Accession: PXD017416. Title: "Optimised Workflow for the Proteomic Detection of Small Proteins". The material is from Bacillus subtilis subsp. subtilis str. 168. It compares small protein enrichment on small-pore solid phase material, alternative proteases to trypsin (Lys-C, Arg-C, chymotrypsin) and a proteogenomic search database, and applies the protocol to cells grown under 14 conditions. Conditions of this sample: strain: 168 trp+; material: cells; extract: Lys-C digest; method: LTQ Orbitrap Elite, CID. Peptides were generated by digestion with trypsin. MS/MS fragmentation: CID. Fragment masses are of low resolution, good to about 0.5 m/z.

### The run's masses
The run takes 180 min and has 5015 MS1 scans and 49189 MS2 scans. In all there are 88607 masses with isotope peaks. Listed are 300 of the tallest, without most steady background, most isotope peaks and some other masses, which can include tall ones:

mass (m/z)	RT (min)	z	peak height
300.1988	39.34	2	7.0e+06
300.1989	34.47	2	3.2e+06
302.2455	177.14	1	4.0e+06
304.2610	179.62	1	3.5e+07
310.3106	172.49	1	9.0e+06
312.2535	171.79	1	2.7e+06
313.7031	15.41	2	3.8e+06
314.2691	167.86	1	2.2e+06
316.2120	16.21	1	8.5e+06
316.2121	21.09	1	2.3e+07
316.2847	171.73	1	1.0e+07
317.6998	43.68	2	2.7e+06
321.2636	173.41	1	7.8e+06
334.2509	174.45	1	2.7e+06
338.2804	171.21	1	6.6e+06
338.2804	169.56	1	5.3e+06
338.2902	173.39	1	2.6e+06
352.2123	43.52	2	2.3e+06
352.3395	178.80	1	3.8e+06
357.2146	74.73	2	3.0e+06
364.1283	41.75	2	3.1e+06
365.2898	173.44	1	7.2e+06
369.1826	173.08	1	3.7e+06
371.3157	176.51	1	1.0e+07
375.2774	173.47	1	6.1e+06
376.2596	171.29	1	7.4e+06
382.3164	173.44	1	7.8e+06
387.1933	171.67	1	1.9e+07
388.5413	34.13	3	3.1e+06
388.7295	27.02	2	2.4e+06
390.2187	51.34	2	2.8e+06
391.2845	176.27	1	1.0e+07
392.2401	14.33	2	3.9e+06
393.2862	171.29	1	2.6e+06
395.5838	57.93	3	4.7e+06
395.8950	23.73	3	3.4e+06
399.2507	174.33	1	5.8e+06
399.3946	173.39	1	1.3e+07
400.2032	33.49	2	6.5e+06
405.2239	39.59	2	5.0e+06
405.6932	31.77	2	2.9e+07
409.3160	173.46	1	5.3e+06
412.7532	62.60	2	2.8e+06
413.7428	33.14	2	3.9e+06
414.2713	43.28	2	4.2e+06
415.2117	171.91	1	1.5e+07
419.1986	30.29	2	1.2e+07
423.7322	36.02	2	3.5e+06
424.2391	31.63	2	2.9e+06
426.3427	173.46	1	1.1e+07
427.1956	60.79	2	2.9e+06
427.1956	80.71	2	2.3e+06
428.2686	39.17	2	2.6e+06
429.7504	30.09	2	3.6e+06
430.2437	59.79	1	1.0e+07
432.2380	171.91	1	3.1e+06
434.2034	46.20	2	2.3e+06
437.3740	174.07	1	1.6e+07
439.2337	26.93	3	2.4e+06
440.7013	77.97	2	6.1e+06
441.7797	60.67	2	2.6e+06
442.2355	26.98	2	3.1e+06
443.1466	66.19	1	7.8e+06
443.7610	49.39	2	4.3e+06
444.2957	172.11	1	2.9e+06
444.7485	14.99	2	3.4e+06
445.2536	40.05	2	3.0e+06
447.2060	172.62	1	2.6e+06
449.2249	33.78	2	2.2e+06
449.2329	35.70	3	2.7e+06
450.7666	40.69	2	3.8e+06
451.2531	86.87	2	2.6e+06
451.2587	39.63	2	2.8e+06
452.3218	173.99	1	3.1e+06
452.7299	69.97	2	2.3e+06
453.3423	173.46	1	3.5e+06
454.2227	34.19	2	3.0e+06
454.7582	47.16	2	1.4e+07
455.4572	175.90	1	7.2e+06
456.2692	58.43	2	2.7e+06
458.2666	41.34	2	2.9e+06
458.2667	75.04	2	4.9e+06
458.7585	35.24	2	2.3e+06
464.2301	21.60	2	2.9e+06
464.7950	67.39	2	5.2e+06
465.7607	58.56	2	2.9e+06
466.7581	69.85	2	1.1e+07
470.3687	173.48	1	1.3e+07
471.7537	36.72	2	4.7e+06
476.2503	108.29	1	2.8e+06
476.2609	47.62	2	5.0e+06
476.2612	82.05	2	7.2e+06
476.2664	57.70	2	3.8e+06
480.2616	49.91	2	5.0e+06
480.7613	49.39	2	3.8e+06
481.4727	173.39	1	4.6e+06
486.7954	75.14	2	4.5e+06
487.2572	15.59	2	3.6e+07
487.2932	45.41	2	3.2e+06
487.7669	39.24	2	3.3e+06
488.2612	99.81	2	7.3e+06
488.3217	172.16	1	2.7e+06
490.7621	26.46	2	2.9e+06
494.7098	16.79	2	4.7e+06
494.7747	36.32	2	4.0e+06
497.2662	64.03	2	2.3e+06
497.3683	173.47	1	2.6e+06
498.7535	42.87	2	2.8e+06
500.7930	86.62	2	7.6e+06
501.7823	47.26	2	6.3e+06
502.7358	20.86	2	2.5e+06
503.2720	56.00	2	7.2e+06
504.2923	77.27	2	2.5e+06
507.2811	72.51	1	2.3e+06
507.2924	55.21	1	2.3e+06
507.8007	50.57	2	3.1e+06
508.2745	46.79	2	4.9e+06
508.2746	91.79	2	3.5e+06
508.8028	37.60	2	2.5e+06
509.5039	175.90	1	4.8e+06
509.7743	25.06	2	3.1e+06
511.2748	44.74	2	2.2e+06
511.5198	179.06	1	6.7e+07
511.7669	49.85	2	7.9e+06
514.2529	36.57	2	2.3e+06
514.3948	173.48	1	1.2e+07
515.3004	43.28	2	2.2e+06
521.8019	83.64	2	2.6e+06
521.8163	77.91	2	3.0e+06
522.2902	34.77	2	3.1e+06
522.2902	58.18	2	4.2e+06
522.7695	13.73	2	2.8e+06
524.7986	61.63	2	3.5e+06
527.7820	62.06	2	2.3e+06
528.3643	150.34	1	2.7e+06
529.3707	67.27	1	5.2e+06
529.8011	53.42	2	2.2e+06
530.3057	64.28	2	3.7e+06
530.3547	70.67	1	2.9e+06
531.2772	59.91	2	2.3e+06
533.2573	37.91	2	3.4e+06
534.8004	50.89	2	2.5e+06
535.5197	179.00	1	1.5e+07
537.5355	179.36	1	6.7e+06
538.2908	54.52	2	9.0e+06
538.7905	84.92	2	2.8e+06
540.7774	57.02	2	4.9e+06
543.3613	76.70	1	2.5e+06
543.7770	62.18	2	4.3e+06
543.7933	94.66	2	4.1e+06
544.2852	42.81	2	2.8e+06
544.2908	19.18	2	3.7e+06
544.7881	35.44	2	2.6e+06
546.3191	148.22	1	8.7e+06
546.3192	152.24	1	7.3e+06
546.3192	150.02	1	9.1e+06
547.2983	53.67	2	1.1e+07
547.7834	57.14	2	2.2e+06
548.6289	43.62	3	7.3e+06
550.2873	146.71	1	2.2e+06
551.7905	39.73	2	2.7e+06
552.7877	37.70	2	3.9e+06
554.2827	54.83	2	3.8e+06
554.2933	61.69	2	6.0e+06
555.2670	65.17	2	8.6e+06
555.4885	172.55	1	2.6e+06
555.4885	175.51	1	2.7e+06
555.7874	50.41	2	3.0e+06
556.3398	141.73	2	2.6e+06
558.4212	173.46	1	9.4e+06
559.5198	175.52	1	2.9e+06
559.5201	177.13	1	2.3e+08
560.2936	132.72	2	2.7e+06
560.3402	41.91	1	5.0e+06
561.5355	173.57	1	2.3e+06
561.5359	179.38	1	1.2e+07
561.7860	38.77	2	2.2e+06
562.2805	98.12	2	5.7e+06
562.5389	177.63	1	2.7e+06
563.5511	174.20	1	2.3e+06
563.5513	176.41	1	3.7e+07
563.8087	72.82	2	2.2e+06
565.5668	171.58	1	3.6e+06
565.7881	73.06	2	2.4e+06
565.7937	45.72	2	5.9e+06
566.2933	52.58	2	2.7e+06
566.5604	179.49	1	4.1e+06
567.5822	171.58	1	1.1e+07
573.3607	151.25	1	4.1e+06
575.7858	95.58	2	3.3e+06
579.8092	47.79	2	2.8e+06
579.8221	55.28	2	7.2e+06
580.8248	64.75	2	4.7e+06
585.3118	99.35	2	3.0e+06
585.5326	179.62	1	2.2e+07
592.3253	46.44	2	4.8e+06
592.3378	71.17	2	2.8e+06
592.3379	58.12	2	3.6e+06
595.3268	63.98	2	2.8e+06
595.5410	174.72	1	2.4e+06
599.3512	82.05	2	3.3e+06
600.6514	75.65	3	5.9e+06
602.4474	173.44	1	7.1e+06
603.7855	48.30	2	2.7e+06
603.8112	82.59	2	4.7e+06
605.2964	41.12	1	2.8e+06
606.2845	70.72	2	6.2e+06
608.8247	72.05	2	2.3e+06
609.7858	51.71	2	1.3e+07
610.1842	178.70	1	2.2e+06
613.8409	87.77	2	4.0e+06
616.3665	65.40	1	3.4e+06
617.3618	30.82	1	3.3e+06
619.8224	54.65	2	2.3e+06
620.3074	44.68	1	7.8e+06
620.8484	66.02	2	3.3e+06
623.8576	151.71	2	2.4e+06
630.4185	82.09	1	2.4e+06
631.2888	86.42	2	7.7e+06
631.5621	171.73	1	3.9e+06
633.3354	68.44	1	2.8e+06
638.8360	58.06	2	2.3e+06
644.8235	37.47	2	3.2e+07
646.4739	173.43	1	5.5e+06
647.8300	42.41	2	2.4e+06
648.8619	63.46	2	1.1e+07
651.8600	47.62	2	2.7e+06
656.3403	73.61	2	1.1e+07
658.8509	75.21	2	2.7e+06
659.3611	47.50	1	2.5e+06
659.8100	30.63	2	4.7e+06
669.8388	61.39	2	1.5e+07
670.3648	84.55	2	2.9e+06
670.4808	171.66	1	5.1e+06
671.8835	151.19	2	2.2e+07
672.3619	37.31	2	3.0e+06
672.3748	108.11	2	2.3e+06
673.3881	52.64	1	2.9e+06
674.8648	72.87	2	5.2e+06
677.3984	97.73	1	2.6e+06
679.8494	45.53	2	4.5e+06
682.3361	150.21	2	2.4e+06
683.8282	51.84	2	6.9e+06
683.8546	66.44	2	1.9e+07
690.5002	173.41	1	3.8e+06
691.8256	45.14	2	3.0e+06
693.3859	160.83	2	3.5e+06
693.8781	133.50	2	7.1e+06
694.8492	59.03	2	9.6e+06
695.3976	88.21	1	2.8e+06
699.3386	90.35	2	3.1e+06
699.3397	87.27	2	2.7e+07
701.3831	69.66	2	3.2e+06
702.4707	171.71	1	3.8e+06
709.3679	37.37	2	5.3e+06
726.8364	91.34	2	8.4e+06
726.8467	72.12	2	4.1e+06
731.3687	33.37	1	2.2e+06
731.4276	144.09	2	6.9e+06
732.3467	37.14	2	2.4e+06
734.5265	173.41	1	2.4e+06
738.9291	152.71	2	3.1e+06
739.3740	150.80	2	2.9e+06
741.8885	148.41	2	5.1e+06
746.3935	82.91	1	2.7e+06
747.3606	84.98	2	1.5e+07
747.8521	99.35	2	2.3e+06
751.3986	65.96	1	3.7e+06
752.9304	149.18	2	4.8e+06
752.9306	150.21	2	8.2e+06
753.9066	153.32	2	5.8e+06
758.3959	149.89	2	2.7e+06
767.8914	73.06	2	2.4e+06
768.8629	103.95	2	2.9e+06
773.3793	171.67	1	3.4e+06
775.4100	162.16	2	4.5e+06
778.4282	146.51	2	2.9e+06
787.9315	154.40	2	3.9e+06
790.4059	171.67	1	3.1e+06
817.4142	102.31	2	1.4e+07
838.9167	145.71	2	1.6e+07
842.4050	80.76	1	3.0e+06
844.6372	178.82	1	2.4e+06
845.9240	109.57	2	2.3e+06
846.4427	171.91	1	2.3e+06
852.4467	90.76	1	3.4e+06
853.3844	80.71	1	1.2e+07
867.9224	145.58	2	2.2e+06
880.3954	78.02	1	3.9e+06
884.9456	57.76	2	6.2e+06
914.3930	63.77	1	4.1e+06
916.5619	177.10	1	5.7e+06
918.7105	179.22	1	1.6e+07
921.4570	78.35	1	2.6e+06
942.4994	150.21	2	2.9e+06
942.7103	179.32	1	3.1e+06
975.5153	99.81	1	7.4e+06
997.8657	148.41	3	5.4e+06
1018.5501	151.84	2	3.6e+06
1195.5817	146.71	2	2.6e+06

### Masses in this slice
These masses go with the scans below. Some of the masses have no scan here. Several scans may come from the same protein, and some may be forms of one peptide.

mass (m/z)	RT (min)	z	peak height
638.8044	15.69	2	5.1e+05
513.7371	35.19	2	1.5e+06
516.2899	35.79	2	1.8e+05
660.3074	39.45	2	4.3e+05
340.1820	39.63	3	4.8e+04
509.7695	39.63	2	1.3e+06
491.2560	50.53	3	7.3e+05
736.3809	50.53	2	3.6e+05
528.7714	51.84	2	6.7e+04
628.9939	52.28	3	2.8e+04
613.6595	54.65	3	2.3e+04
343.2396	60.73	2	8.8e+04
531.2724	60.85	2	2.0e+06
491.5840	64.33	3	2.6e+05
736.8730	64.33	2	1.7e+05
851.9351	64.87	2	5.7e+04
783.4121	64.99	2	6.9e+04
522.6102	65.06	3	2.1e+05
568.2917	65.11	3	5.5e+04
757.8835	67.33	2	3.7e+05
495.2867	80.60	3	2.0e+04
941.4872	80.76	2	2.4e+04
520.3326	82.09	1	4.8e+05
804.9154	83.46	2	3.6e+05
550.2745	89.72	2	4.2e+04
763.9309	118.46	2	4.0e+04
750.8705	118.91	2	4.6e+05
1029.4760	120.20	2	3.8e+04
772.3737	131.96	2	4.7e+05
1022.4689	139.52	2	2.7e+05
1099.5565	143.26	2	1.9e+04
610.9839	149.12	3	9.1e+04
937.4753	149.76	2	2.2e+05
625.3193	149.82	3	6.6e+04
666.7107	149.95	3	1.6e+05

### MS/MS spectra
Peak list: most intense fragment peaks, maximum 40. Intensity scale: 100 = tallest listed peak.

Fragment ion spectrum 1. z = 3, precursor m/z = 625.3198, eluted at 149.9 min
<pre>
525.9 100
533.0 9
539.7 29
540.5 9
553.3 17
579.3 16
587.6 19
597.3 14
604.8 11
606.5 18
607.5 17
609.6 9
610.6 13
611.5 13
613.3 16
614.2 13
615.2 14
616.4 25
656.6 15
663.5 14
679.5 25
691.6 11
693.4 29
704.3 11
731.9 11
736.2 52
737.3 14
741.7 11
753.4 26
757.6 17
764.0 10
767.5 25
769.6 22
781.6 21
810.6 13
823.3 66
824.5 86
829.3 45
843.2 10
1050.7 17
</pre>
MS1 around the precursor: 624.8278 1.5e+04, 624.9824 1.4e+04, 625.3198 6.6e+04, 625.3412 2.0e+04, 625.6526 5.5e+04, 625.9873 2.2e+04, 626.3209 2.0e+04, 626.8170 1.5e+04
Peaks accounted for:
767.5 y7
1050.7 y9
525.9 y9^2
693.4 b6
824.5 b7
741.7 b13^2
Possible identities:
* [Carbamyl]-LHNGVEMPWFGLGVFK (30%)
* another sequence or form (70%)

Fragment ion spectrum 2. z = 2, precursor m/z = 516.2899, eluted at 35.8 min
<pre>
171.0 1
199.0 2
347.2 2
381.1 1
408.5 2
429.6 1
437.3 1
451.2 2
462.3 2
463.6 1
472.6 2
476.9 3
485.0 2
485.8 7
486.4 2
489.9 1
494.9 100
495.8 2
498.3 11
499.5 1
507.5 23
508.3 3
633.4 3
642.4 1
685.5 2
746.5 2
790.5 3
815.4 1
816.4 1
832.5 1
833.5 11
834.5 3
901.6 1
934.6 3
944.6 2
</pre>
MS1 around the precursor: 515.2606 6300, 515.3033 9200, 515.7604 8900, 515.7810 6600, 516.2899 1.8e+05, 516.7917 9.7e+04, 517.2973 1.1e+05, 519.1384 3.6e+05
Peaks accounted for:
347.2 y3
633.4 y5
833.5 y7
934.6 y8
199.0 b2
507.5 p-H2O^2
834.5 y7 isotope
Possible identities:
* PTSLK[Carbamyl]DTVK (90%)

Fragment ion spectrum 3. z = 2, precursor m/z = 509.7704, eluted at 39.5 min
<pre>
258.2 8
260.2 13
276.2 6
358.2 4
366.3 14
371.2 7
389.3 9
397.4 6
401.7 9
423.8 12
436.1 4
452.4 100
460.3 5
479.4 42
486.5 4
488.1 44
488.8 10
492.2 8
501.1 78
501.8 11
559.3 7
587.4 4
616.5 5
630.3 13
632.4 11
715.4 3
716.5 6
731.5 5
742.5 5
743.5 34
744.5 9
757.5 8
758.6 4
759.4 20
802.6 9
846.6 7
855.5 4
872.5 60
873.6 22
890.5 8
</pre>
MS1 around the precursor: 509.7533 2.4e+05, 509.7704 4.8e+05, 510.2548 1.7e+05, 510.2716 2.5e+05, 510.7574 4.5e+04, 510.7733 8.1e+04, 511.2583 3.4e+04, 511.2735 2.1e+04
Peaks accounted for:
276.2 y2
389.3 y3
460.3 y4
616.5 y5
802.6 y6
401.7 y6^2
452.4 y7^2
559.3 b4
630.3 b5
743.5 b6
872.5 b7
258.2 y2-H2O
371.2 y3-H2O
855.5 b7-NH3
715.4 a6
501.1 p-H2O^2
744.5 b6 isotope
873.6 b7 isotope
Possible identities:
* DTWRALEK (99%)

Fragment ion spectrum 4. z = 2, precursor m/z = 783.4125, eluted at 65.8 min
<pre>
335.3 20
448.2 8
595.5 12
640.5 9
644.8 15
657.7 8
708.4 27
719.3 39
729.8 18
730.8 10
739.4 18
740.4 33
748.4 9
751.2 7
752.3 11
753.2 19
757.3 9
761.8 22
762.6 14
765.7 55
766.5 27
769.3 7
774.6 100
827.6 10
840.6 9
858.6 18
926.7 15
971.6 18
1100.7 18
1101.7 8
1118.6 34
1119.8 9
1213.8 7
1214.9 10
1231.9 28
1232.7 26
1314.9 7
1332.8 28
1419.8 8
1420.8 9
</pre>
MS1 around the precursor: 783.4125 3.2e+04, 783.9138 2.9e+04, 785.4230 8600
Peaks accounted for:
335.3 y3
448.2 y4
595.5 y5
708.4 y6
719.3 y13^2
858.6 b8
971.6 b9
1118.6 b10
1231.9 b11
1332.8 b12
1419.8 b13
840.6 b8-H2O
1100.7 b10-H2O
1213.8 b11-H2O
1214.9 b11-NH3
1314.9 b12-H2O
774.6 p-H2O^2
1119.8 b10 isotope
1232.7 b11 isotope
1420.8 b13 isotope
Possible identities:
* ESGVAREELFITSK (99%)

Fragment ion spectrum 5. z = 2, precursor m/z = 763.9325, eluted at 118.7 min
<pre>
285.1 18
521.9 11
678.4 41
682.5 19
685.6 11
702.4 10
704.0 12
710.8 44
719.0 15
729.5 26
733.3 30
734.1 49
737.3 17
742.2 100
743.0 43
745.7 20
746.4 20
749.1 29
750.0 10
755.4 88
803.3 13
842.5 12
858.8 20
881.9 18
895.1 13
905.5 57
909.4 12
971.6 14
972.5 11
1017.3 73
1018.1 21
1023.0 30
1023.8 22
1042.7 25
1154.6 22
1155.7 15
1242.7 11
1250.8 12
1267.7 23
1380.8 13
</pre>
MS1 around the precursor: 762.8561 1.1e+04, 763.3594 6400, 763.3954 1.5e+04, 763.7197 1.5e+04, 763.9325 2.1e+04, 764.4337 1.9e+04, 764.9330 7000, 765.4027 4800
Peaks accounted for:
729.5 y6
971.6 y8
1042.7 y9
521.9 y9^2
1242.7 y11
678.4 y12^2
285.1 b2
1154.6 b10
1267.7 b11
1380.8 b12
972.5 y8 isotope
1155.7 b10 isotope
Possible identities:
* [Carbamyl]-QIAEALEARELIK (85%)
* another sequence or form (15%)

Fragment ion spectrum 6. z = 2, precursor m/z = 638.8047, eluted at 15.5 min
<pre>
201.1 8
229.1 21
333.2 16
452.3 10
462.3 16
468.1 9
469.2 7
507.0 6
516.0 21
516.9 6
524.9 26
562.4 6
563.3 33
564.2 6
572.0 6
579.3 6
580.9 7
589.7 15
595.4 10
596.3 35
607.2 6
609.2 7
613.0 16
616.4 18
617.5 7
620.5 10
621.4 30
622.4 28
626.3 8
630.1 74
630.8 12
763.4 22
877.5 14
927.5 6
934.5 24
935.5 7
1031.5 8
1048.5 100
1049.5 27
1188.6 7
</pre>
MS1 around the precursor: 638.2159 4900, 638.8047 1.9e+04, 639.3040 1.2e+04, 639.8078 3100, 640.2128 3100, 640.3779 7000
Peaks accounted for:
333.2 y3
462.3 y4
563.3 y5
763.4 y7
877.5 y8
934.5 y9
468.1 y9^2
1048.5 y10
524.9 y10^2
589.7 y11^2
229.1 b2
616.4 y6-H2O
516.0 y10-H2O^2
626.3 b6-NH3
927.5 b9-NH3
201.1 a2
630.1 p-H2O^2
564.2 y5 isotope
617.5 y6-H2O isotope
935.5 y9 isotope
1049.5 y10 isotope
Possible identities:
* VENGNEATESVK (99%)

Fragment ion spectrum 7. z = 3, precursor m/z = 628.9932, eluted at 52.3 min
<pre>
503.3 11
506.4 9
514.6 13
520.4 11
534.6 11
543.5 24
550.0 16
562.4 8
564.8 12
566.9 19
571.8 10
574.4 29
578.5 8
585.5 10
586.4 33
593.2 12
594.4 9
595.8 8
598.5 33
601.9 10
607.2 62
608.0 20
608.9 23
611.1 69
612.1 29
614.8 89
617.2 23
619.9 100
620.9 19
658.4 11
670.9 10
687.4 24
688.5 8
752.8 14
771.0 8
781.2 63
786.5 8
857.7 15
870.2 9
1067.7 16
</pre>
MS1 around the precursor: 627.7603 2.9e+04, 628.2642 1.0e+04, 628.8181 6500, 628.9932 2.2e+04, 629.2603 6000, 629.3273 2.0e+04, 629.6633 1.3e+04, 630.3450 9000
Peaks accounted for:
503.3 y4
574.4 y5
687.4 y6
857.7 y8
614.8 y11^2
670.9 y12^2
752.8 y13^2
781.2 y14^2
566.9 y15^3
658.4 b6
786.5 b7
543.5 b10^2
870.2 b16^2
688.5 y6 isotope
Possible identities:
* [Carbamyl]-GSHGYIQNQGLLAAREK (75%)
* another sequence or form (25%)

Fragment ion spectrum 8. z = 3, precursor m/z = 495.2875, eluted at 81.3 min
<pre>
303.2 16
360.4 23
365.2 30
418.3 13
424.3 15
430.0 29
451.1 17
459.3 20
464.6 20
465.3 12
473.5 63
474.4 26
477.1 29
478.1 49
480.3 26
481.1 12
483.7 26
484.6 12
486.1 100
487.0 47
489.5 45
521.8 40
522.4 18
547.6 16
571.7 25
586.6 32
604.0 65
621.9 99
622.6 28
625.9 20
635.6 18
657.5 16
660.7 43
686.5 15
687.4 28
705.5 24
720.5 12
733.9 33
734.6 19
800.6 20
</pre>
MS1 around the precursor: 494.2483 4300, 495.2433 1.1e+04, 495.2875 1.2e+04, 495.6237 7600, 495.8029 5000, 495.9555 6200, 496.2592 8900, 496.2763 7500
Peaks accounted for:
365.2 y6^2
430.0 y7^2
486.1 y8^2
521.8 y9^2
586.6 y10^2
621.9 y11^2
604.0 b11-H2O^2
489.5 p-H2O^3
Possible identities:
* QIAEALEARELIK (99%)

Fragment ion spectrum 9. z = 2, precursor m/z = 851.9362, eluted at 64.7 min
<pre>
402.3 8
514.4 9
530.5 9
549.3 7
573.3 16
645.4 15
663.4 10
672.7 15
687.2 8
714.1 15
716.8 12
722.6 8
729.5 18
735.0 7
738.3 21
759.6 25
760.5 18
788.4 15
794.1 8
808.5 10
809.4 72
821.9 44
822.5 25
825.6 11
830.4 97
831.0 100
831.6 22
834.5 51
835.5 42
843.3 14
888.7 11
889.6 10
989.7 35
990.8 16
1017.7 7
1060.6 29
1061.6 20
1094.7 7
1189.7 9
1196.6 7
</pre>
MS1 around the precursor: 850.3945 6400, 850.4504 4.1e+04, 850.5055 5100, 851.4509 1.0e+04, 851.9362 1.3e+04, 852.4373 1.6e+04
Compared with scan 6, the neutral mass is about 426.26 Da heavier. Moved by the same mass, divided by the ion's charge: that scan's y3 to 759.6 (y7 here), y4 to 888.7 (y8 here), y5 to 989.7 (y9 here), y7 to 1189.7 (y11 here), y10^2 to 738.3 (y14^2 here).
Peaks accounted for:
402.3 y4
573.3 y5
672.7 y6
759.6 y7
888.7 y8
989.7 y9
1060.6 y10
1189.7 y11
738.3 y14^2
514.4 b5
687.2 b13^2
722.6 b14^2
843.3 p-H2O^2
990.8 y9 isotope
1061.6 y10 isotope
Possible identities:
* VENGNEATESVK[Carbamyl]AAIK (85%)
* another sequence or form (15%)

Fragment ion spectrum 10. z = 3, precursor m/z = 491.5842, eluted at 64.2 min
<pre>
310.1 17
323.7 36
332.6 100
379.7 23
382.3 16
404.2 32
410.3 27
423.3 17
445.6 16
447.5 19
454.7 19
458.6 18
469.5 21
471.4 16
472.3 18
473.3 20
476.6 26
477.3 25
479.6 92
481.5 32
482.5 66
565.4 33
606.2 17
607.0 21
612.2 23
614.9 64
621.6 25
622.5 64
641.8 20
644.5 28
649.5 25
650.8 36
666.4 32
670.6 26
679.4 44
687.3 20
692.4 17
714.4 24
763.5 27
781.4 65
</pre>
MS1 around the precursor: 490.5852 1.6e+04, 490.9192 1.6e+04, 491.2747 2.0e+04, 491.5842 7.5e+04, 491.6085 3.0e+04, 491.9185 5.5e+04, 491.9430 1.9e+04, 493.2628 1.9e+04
Peaks accounted for:
310.1 y2
423.3 y3
565.4 y5
666.4 y6
781.4 y7
650.8 y11^2
679.4 y12^2
692.4 b6
404.2 b7^2
454.7 b8^2
477.3 y4-NH3
Possible identities:
* N[Deamidated]GYRSIDTAAIYK (95%)

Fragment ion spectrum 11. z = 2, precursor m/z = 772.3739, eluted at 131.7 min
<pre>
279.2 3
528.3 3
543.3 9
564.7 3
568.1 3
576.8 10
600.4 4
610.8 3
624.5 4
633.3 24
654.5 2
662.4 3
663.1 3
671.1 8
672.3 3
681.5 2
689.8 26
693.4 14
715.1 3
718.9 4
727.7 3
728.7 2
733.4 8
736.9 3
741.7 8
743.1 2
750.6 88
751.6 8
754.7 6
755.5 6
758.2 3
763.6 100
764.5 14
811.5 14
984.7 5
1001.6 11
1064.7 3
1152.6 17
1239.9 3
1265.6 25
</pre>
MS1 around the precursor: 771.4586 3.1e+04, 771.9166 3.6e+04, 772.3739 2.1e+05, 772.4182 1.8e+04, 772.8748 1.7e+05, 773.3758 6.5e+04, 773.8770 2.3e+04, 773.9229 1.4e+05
Peaks accounted for:
279.2 y2
733.4 y6
1001.6 y9
693.4 y12^2
543.3 b4
600.4 b5
811.5 b7
1152.6 b10
576.8 b10^2
1265.6 b11
633.3 b11^2
689.8 b12^2
984.7 y9-NH3
763.6 p-H2O^2
Possible identities:
* [Carbamyl]-DERVGPNPDELLF (80%)
* another sequence or form (20%)

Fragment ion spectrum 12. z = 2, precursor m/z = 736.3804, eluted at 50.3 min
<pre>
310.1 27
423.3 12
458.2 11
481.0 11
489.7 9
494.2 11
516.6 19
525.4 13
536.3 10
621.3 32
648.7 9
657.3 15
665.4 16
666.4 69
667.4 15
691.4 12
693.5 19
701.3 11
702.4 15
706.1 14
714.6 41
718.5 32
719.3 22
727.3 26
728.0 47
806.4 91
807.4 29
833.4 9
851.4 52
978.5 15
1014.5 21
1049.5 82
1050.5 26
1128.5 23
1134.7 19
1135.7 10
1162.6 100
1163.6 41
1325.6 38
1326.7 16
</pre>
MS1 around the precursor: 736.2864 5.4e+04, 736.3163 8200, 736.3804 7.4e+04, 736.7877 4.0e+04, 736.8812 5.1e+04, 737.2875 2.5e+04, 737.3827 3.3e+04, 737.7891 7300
Compared with scan 10, the neutral mass is about 0.98 Da lighter. Shared peaks include that scan's y2, y3 and y6.
Peaks accounted for:
310.1 y2
423.3 y3
494.2 y4
666.4 y6
691.4 b6
806.4 b7
978.5 b9
489.7 b9^2
1049.5 b10
525.4 b10^2
1162.6 b11
1325.6 b12
727.3 p-H2O^2
667.4 y6 isotope
807.4 b7 isotope
1050.5 b10 isotope
1163.6 b11 isotope
1326.7 b12 isotope
Possible identities:
* NGYRSIDTAAIYK (99%)

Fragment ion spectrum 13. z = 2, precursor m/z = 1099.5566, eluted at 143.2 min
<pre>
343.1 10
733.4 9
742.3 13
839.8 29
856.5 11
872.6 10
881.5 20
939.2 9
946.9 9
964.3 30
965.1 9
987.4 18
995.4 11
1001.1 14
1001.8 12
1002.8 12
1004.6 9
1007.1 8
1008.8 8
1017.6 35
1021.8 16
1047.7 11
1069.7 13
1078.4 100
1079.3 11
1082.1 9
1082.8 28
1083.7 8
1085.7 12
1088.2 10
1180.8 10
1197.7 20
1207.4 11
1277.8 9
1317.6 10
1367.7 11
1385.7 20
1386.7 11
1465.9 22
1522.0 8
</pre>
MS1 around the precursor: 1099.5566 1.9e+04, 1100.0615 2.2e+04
Peaks accounted for:
733.4 y6
1001.8 y9
1385.7 y12
964.3 y17^2
1021.8 y18^2
343.1 b3
1197.7 b10
1465.9 b13
1367.7 y12-H2O
1386.7 y12 isotope
Possible identities:
* [Carbamyl]-IDALNKDERVGPNPDELLF (40%)
* another sequence or form (60%)

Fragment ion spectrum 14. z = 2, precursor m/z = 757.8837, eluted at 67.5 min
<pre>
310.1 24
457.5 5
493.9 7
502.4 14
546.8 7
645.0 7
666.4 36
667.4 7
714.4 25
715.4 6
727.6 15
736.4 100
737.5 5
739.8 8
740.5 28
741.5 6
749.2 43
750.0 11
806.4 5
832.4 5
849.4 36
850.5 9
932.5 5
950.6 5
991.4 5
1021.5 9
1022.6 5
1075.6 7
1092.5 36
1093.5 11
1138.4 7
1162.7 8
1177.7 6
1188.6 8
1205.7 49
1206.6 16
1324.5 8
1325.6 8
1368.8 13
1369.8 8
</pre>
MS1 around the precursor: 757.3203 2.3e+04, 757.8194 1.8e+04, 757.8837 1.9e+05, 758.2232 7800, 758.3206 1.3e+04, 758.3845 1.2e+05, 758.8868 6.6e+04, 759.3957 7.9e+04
Against scan 12, the neutral mass is about 43.01 Da heavier. Shared peaks include scan 12's y2 and y6. Shifted by that mass, divided by the ion's charge: that scan's b7 to 849.4, b9 to 1021.5, b10 to 1092.5, b10^2 to 546.8, b11 to 1205.7.
Peaks accounted for:
310.1 y2
666.4 y6
849.4 b7
950.6 b8
1021.5 b9
1092.5 b10
546.8 b10^2
1205.7 b11
1368.8 b12
832.4 b7-NH3
932.5 b8-H2O
502.4 b9-H2O^2
1075.6 b10-NH3
1188.6 b11-NH3
1177.7 a11
749.2 p-H2O^2
667.4 y6 isotope
850.5 b7 isotope
1022.6 b9 isotope
1093.5 b10 isotope
1206.6 b11 isotope
1369.8 b12 isotope
Possible identities:
* [Carbamyl]-NGYRSIDTAAIYK (55%)
* another sequence or form (45%)

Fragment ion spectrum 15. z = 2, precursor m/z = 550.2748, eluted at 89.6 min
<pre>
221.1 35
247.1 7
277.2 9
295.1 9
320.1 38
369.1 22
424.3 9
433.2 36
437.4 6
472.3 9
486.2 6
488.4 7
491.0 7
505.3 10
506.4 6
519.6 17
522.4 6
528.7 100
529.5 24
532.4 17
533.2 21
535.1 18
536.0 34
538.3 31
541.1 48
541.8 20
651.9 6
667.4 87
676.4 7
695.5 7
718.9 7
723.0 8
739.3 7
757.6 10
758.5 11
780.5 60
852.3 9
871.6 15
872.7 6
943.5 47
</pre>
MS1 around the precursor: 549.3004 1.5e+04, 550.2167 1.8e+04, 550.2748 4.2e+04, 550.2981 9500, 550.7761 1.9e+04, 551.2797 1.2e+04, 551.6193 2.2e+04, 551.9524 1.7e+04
Peaks accounted for:
424.3 y4
538.3 y5
667.4 y6
780.5 y7
943.5 y8
472.3 y8^2
320.1 b2
433.2 b3
676.4 b5
541.1 p-H2O^2
Possible identities:
* [Carbamyl]-LYIENYGGK (85%)
* another sequence or form (15%)

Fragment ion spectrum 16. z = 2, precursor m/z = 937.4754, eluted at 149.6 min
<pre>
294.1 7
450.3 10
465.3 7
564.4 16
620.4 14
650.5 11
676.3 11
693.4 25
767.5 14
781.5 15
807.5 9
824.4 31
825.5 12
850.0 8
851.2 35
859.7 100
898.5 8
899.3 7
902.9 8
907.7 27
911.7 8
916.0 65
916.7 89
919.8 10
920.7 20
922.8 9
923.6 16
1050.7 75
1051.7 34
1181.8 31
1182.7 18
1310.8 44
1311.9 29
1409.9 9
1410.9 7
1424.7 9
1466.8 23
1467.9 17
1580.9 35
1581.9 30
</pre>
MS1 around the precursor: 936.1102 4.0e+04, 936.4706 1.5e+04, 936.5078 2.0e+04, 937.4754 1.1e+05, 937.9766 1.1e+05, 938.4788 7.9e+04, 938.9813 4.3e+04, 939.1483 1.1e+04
Peaks accounted for:
450.3 y4
620.4 y6
767.5 y7
1050.7 y9
1181.8 y10
1310.8 y11
1409.9 y12
1466.8 y13
1580.9 y14
859.7 y15^2
465.3 b4
564.4 b5
693.4 b6
824.4 b7
1424.7 b12
676.3 b6-NH3
807.5 b7-NH3
825.5 b7 isotope
1051.7 y9 isotope
1182.7 y10 isotope
1311.9 y11 isotope
1410.9 y12 isotope
1467.9 y13 isotope
1581.9 y14 isotope
Possible identities:
* [Carbamyl]-LHNGVEMPWFGLGVFK (85%)
* another sequence or form (15%)

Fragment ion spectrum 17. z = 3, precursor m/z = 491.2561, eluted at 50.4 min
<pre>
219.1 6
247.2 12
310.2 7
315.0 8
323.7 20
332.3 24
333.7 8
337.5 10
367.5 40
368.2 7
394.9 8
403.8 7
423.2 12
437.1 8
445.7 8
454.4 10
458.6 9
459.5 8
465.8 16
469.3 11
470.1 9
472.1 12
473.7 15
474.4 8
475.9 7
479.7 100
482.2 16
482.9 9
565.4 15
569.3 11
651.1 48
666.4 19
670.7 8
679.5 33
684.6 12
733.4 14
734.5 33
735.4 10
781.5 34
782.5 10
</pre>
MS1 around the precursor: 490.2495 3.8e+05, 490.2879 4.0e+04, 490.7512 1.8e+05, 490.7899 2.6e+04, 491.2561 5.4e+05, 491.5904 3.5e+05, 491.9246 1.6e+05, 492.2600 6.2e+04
The same neutral mass as scan 12, at another charge and at about the same time. The peaks in common include scan 12's y2, y3 and y6.
Peaks accounted for:
310.2 y2
423.2 y3
565.4 y5
666.4 y6
333.7 y6^2
781.5 y7
569.3 y10^2
651.1 y11^2
679.5 y12^2
403.8 b7^2
454.4 b8^2
394.9 b7-H2O^2
782.5 y7 isotope
Possible identities:
* NGYRSIDTAAIYK (99%)

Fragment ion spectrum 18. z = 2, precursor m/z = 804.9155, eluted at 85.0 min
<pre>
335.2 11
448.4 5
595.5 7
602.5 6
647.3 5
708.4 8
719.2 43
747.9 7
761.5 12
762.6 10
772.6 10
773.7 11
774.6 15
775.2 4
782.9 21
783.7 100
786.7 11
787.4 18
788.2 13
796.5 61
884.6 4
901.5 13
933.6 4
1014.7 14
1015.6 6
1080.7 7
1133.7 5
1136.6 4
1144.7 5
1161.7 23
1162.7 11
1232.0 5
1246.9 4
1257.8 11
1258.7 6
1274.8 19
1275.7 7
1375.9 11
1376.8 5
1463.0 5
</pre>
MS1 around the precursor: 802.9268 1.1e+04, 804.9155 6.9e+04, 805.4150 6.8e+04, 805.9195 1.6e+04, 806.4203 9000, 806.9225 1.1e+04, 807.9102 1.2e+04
Relative to scan 4, the neutral mass is about 43.01 Da heavier. Recurring here: scan 4's y3, y4, y5 and y13^2. Shifted by that mass: scan 4's b8 to 901.5, b9 to 1014.7, b10 to 1161.7, b11 to 1274.8, b12 to 1375.9.
Peaks accounted for:
335.2 y3
448.4 y4
595.5 y5
647.3 y11^2
719.2 y13^2
772.6 b7
901.5 b8
1014.7 b9
1161.7 b10
1274.8 b11
1375.9 b12
1463.0 b13
884.6 b8-NH3
1144.7 b10-NH3
1257.8 b11-NH3
1133.7 a10
1246.9 a11
1015.6 b9 isotope
1162.7 b10 isotope
1258.7 b11-NH3 isotope
1275.7 b11 isotope
1376.8 b12 isotope
Possible identities:
* [Carbamyl]-ESGVAREELFITSK (85%)
* another sequence or form (15%)

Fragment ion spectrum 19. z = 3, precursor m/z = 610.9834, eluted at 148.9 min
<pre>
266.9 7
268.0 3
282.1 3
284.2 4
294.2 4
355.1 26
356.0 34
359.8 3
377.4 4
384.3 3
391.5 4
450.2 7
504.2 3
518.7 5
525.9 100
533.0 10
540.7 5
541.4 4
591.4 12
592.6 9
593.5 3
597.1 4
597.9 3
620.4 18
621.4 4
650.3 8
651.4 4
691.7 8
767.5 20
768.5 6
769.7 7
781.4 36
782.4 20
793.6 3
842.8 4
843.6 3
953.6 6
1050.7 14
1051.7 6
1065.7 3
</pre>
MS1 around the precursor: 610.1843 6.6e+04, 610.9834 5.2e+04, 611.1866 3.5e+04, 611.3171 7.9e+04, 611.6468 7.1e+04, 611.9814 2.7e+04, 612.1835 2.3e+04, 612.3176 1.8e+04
Against scan 16, the neutral mass is about 43.01 Da lighter. The peaks in common include scan 16's y4, y6, y7 and y9. Moved by the same mass: scan 16's b6 to 650.3, b7 to 781.4.
Peaks accounted for:
294.2 y2
450.2 y4
620.4 y6
767.5 y7
384.3 y7^2
953.6 y8
1050.7 y9
525.9 y9^2
591.4 y10^2
650.3 b6
781.4 b7
533.0 b9^2
691.7 b12^2
769.7 b14^2
621.4 y6 isotope
651.4 b6 isotope
768.5 y7 isotope
782.4 b7 isotope
1051.7 y9 isotope
Possible identities:
* LHNGVEMPWFGLGVFK (99%)

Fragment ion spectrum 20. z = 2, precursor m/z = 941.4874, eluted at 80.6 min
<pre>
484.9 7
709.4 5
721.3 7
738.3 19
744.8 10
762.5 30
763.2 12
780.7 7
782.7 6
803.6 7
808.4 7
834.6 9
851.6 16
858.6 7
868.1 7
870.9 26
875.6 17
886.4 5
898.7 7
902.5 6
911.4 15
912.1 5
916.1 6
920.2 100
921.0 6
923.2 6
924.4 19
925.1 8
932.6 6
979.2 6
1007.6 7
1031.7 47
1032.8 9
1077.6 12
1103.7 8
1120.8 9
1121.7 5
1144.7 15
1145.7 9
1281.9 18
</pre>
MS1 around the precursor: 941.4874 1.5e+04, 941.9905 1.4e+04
Peaks accounted for:
762.5 y7
875.6 y8
1031.7 y10
1144.7 y11
1281.9 y12
870.9 y16^2
738.3 b6
851.6 b7
1007.6 b9
1120.8 b10
858.6 y8-NH3
721.3 b6-NH3
834.6 b7-NH3
1103.7 b10-NH3
932.6 p-H2O^2
1032.8 y10 isotope
1121.7 b10 isotope
1145.7 y11 isotope
Possible identities:
* [Carbamyl]-VTDNQHIGVIGTENTIK (35%)
* another sequence or form (65%)

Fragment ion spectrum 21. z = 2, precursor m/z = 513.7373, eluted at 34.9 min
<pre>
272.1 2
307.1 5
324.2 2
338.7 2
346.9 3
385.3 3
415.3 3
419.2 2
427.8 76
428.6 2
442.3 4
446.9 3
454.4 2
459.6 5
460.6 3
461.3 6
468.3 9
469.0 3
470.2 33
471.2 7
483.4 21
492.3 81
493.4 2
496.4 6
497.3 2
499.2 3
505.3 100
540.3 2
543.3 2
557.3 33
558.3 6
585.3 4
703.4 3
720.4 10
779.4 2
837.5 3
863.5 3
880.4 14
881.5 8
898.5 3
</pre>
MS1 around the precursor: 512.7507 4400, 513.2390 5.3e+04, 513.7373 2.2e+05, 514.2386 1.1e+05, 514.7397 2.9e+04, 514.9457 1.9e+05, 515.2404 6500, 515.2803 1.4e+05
Peaks accounted for:
307.1 y2
470.2 y3
585.3 y4
427.8 y6^2
442.3 b3
557.3 b4
720.4 b5
880.4 b6
837.5 y6-NH3
540.3 b4-NH3
471.2 y3 isotope
558.3 b4 isotope
881.5 b6 isotope
Possible identities:
* [Carbamyl]-ELRDYC[Carbamidomethyl]K (90%)

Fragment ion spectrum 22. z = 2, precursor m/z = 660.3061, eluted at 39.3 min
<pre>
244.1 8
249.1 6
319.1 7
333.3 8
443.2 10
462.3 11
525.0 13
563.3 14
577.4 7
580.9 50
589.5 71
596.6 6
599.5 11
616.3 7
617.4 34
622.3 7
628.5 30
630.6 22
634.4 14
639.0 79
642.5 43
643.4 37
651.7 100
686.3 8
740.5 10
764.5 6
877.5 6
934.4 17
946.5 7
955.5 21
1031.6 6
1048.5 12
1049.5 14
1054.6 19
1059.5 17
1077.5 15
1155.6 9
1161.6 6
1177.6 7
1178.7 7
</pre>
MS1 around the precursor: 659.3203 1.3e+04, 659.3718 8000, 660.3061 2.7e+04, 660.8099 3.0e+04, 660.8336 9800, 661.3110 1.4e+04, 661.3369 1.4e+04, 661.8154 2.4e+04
Against scan 6, this peptide measures about 43.00 Da heavier. Shared peaks include scan 6's y3, y4, y5, y8, y9, y10, y10^2 and y11^2.
Peaks accounted for:
333.3 y3
462.3 y4
563.3 y5
634.4 y6
877.5 y8
934.4 y9
1048.5 y10
525.0 y10^2
1177.6 y11
589.5 y11^2
443.2 b4
686.3 b6
616.3 y6-H2O
1031.6 y10-NH3
1155.6 b11-H2O
244.1 a2
651.7 p-H2O^2
Possible identities:
* [Carbamyl]-VENGNEATESVK (85%)
* another sequence or form (15%)

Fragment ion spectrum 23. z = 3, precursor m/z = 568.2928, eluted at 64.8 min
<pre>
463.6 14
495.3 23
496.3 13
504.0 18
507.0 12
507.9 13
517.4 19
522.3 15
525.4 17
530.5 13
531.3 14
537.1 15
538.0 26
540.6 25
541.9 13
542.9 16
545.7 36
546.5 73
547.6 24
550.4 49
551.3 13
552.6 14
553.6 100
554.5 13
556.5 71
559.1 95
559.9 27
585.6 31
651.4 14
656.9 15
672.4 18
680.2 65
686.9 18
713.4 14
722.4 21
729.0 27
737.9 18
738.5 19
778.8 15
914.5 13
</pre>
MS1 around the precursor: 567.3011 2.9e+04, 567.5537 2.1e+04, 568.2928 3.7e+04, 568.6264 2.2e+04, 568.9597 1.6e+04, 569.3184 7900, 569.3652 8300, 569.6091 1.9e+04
Peaks accounted for:
672.4 y6
495.3 y9^2
737.9 y14^2
651.4 b12^2
686.9 b13^2
722.4 b14^2
Possible identities:
* VENGNEATESVK[Carbamyl]AAIK (40%)
* [Carbamyl]-VENGNEATESVKAAIK (25%)
* another sequence or form (35%)

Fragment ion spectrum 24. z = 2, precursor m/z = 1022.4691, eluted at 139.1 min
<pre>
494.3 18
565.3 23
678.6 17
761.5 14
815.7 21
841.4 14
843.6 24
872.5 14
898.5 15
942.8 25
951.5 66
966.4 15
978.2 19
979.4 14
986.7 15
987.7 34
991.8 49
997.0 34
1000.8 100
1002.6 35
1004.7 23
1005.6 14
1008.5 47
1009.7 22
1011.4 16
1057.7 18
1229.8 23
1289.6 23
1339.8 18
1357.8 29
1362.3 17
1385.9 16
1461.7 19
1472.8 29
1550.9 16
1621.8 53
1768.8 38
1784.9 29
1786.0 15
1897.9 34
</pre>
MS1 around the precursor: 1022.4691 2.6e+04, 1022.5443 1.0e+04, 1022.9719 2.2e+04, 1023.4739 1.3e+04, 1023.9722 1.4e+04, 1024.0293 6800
Peaks accounted for:
494.3 y4
565.3 y5
678.6 y6
1229.8 y11
1357.8 y12
1472.8 y13
951.5 y16^2
815.7 b6
872.5 b7
1550.9 b13
1621.8 b14
1768.8 b15
1897.9 b16
761.5 y7-H2O
1339.8 y12-H2O
942.8 y16-H2O^2
1461.7 b12-H2O
Possible identities:
* [Carbamyl]-VWNEDQGYETTLAAFEK (90%)

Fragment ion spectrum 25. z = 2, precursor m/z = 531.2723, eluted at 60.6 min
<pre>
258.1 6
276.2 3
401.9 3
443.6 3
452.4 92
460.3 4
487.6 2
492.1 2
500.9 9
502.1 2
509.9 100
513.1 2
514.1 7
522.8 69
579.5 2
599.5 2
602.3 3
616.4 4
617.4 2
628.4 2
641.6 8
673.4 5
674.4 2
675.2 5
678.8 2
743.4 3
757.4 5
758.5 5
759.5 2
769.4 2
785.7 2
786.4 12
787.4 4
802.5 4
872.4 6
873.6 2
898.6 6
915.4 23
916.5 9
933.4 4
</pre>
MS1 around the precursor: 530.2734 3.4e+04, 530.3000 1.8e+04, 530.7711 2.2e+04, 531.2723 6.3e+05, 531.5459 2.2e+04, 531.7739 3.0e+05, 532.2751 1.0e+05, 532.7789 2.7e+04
Compared with scan 3, the neutral mass is about 43.00 Da heavier. The peaks in common include that scan's y2, y4, y5, y6, y6^2 and y7^2. Shifted by that mass: scan 3's b4 to 602.3, b5 to 673.4, b6 to 786.4, b7 to 915.4.
Peaks accounted for:
276.2 y2
460.3 y4
616.4 y5
802.5 y6
401.9 y6^2
452.4 y7^2
602.3 b4
673.4 b5
786.4 b6
915.4 b7
258.1 y2-H2O
769.4 b6-NH3
898.6 b7-NH3
617.4 y5 isotope
674.4 b5 isotope
787.4 b6 isotope
916.5 b7 isotope
Possible identities:
* [Carbamyl]-DTWRALEK (85%)
* another sequence or form (15%)

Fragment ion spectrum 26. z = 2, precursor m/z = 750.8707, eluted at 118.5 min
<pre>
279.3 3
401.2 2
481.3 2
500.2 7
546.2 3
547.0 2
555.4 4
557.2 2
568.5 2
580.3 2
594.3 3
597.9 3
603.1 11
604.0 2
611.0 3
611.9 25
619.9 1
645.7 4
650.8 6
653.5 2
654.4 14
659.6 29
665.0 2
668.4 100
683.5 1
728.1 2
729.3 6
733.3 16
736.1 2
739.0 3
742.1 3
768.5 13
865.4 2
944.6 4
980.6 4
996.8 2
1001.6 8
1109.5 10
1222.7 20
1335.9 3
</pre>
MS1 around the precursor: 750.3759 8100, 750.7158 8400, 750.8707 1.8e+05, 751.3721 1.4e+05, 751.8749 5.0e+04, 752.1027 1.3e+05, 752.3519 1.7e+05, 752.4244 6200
Peaks accounted for:
279.3 y2
733.3 y6
944.6 y8
1001.6 y9
500.2 b4
654.4 b6
768.5 b7
865.4 b8
980.6 b9
1109.5 b10
555.4 b10^2
1222.7 b11
611.9 b11^2
1335.9 b12
668.4 b12^2
659.6 b12-H2O^2
742.1 p-H2O^2
Possible identities:
* DERVGPNPDELLF (99%)

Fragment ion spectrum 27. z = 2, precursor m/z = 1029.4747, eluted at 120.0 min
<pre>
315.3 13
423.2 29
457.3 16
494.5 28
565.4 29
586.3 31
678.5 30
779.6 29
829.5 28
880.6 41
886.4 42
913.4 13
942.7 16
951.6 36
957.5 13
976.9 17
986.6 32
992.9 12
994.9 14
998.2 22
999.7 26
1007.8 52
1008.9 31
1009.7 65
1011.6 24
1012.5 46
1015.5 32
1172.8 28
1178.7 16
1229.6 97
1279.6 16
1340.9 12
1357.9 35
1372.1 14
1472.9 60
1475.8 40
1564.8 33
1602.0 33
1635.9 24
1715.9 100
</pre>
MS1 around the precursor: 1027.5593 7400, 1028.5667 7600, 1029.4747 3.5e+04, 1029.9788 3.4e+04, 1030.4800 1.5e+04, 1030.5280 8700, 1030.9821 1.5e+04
Against scan 24, this peptide measures about 14.01 Da heavier. The peaks in common include that scan's y4, y5, y6, y11, y12, y13 and y16^2. Shifted by that mass: that scan's b6 to 829.5, b7 to 886.4, b13 to 1564.8, b14 to 1635.9.
Peaks accounted for:
423.2 y3
494.5 y4
565.4 y5
678.5 y6
779.6 y7
880.6 y8
1009.7 y9
1172.8 y10
1229.6 y11
1357.9 y12
1472.9 y13
1602.0 y14
1715.9 y15
951.6 y16^2
457.3 b3
586.3 b4
829.5 b6
886.4 b7
1178.7 b9
1279.6 b10
1564.8 b13
1635.9 b14
942.7 y16-H2O^2
1475.8 b12-H2O
315.3 a2
Possible identities:
* [Carbamidomethyl]-VWNEDQGYETTLAAFEK (85%)
* another sequence or form (15%)

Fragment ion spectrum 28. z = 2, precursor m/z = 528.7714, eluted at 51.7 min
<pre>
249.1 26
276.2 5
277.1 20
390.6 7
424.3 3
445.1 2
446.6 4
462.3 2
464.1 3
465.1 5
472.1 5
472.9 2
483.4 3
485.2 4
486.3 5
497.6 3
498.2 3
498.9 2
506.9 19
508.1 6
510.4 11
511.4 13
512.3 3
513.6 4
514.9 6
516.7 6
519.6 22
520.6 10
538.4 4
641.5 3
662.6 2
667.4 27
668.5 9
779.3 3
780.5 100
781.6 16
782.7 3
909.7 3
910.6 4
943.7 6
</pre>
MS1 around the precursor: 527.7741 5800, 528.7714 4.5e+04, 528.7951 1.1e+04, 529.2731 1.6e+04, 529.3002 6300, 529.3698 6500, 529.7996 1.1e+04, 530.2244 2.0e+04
Against scan 15, this peptide measures about 43.01 Da lighter. The peaks in common include scan 15's y4, y5, y6, y7 and y8. Shifted by that mass: that scan's b2 to 277.1, b3 to 390.6.
Peaks accounted for:
424.3 y4
538.4 y5
667.4 y6
780.5 y7
943.7 y8
277.1 b2
390.6 b3
519.6 b4
910.6 b8
249.1 a2
520.6 b4 isotope
668.5 y6 isotope
781.6 y7 isotope
Possible identities:
* LYIENYGGK (99%)

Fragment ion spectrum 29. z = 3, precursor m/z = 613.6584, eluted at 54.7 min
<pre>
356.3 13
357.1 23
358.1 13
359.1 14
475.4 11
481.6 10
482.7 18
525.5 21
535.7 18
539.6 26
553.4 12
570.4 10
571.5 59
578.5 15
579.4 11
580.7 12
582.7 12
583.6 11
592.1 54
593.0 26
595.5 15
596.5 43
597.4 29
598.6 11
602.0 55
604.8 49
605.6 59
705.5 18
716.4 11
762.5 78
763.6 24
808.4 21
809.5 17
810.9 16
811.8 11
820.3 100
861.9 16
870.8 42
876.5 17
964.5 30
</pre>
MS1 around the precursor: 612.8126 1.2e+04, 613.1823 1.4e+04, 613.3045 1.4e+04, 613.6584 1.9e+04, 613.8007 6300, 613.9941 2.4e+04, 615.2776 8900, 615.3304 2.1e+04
Peaks accounted for:
475.4 y4
705.5 y6
762.5 y7
820.3 y15^2
870.8 y16^2
808.4 b7
964.5 b9
482.7 b9^2
539.6 b10^2
763.6 y7 isotope
Possible identities:
* VTDNQHIGVIGTENTIK (99%)

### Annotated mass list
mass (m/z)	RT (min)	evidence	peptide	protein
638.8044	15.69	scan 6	VENGNEATESVK	yvgN
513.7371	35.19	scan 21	[Carbamyl]-ELRDYC[Carbamidomethyl]K	yvgN
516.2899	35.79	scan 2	PTSLK[Carbamyl]DTVK	yvgN
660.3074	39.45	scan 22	[Carbamyl]-VENGNEATESVK	yvgN
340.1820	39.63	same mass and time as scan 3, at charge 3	DTWRALEK	yvgN
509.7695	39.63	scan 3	DTWRALEK	yvgN
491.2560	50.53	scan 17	NGYRSIDTAAIYK	yvgN
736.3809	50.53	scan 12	NGYRSIDTAAIYK	yvgN
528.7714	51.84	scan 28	LYIENYGGK	yhdR
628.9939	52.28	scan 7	[Carbamyl]-GSHGYIQNQGLLAAREK (uncertain)	yhdR, if the peptide is right
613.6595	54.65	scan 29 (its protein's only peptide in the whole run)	VTDNQHIGVIGTENTIK	racE (rests on one peptide)
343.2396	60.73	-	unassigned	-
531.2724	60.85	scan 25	[Carbamyl]-DTWRALEK	yvgN
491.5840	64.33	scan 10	N[Deamidated]GYRSIDTAAIYK	yvgN
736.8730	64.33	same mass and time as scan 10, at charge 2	N[Deamidated]GYRSIDTAAIYK	yvgN
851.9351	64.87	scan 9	VENGNEATESVK[Carbamyl]AAIK	yvgN
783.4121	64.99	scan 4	ESGVAREELFITSK	yvgN
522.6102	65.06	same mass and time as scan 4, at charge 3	ESGVAREELFITSK	yvgN
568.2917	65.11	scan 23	VENGNEATESVK[Carbamyl]AAIK (only a guess)	yvgN, if the peptide is right
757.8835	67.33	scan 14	[Carbamyl]-NGYRSIDTAAIYK (uncertain)	yvgN, if the peptide is right
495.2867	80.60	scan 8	QIAEALEARELIK	yqeI
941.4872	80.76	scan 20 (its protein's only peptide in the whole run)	[Carbamyl]-VTDNQHIGVIGTENTIK (only a guess)	racE, if the peptide is right (rests on one peptide)
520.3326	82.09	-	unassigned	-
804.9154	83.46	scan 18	[Carbamyl]-ESGVAREELFITSK	yvgN
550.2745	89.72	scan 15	[Carbamyl]-LYIENYGGK	yhdR
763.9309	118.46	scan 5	[Carbamyl]-QIAEALEARELIK	yqeI
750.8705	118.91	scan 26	DERVGPNPDELLF	yvgN
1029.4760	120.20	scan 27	[Carbamidomethyl]-VWNEDQGYETTLAAFEK	yvgN
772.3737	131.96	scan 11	[Carbamyl]-DERVGPNPDELLF (uncertain)	yvgN, if the peptide is right
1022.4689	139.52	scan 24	[Carbamyl]-VWNEDQGYETTLAAFEK	yvgN
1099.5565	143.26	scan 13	[Carbamyl]-IDALNKDERVGPNPDELLF (only a guess)	yvgN, if the peptide is right
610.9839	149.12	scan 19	LHNGVEMPWFGLGVFK	yvgN
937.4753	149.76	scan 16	[Carbamyl]-LHNGVEMPWFGLGVFK	yvgN
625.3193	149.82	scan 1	[Carbamyl]-LHNGVEMPWFGLGVFK (only a guess)	yvgN, if the peptide is right
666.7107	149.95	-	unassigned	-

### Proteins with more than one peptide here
- Scans 2, 3, 4, 6, 9, 10, 12, 16, 17, 18, 19, 21, 22, 24, 25, 26 and 27: 10 peptides of Glyoxal reductase (yvgN, O32210). These scans cover residues 2-55, 66-96, 121-128, 174-180 and 264-276 of its 276 residues. Scans 1, 11, 13, 14 and 23 may belong here too.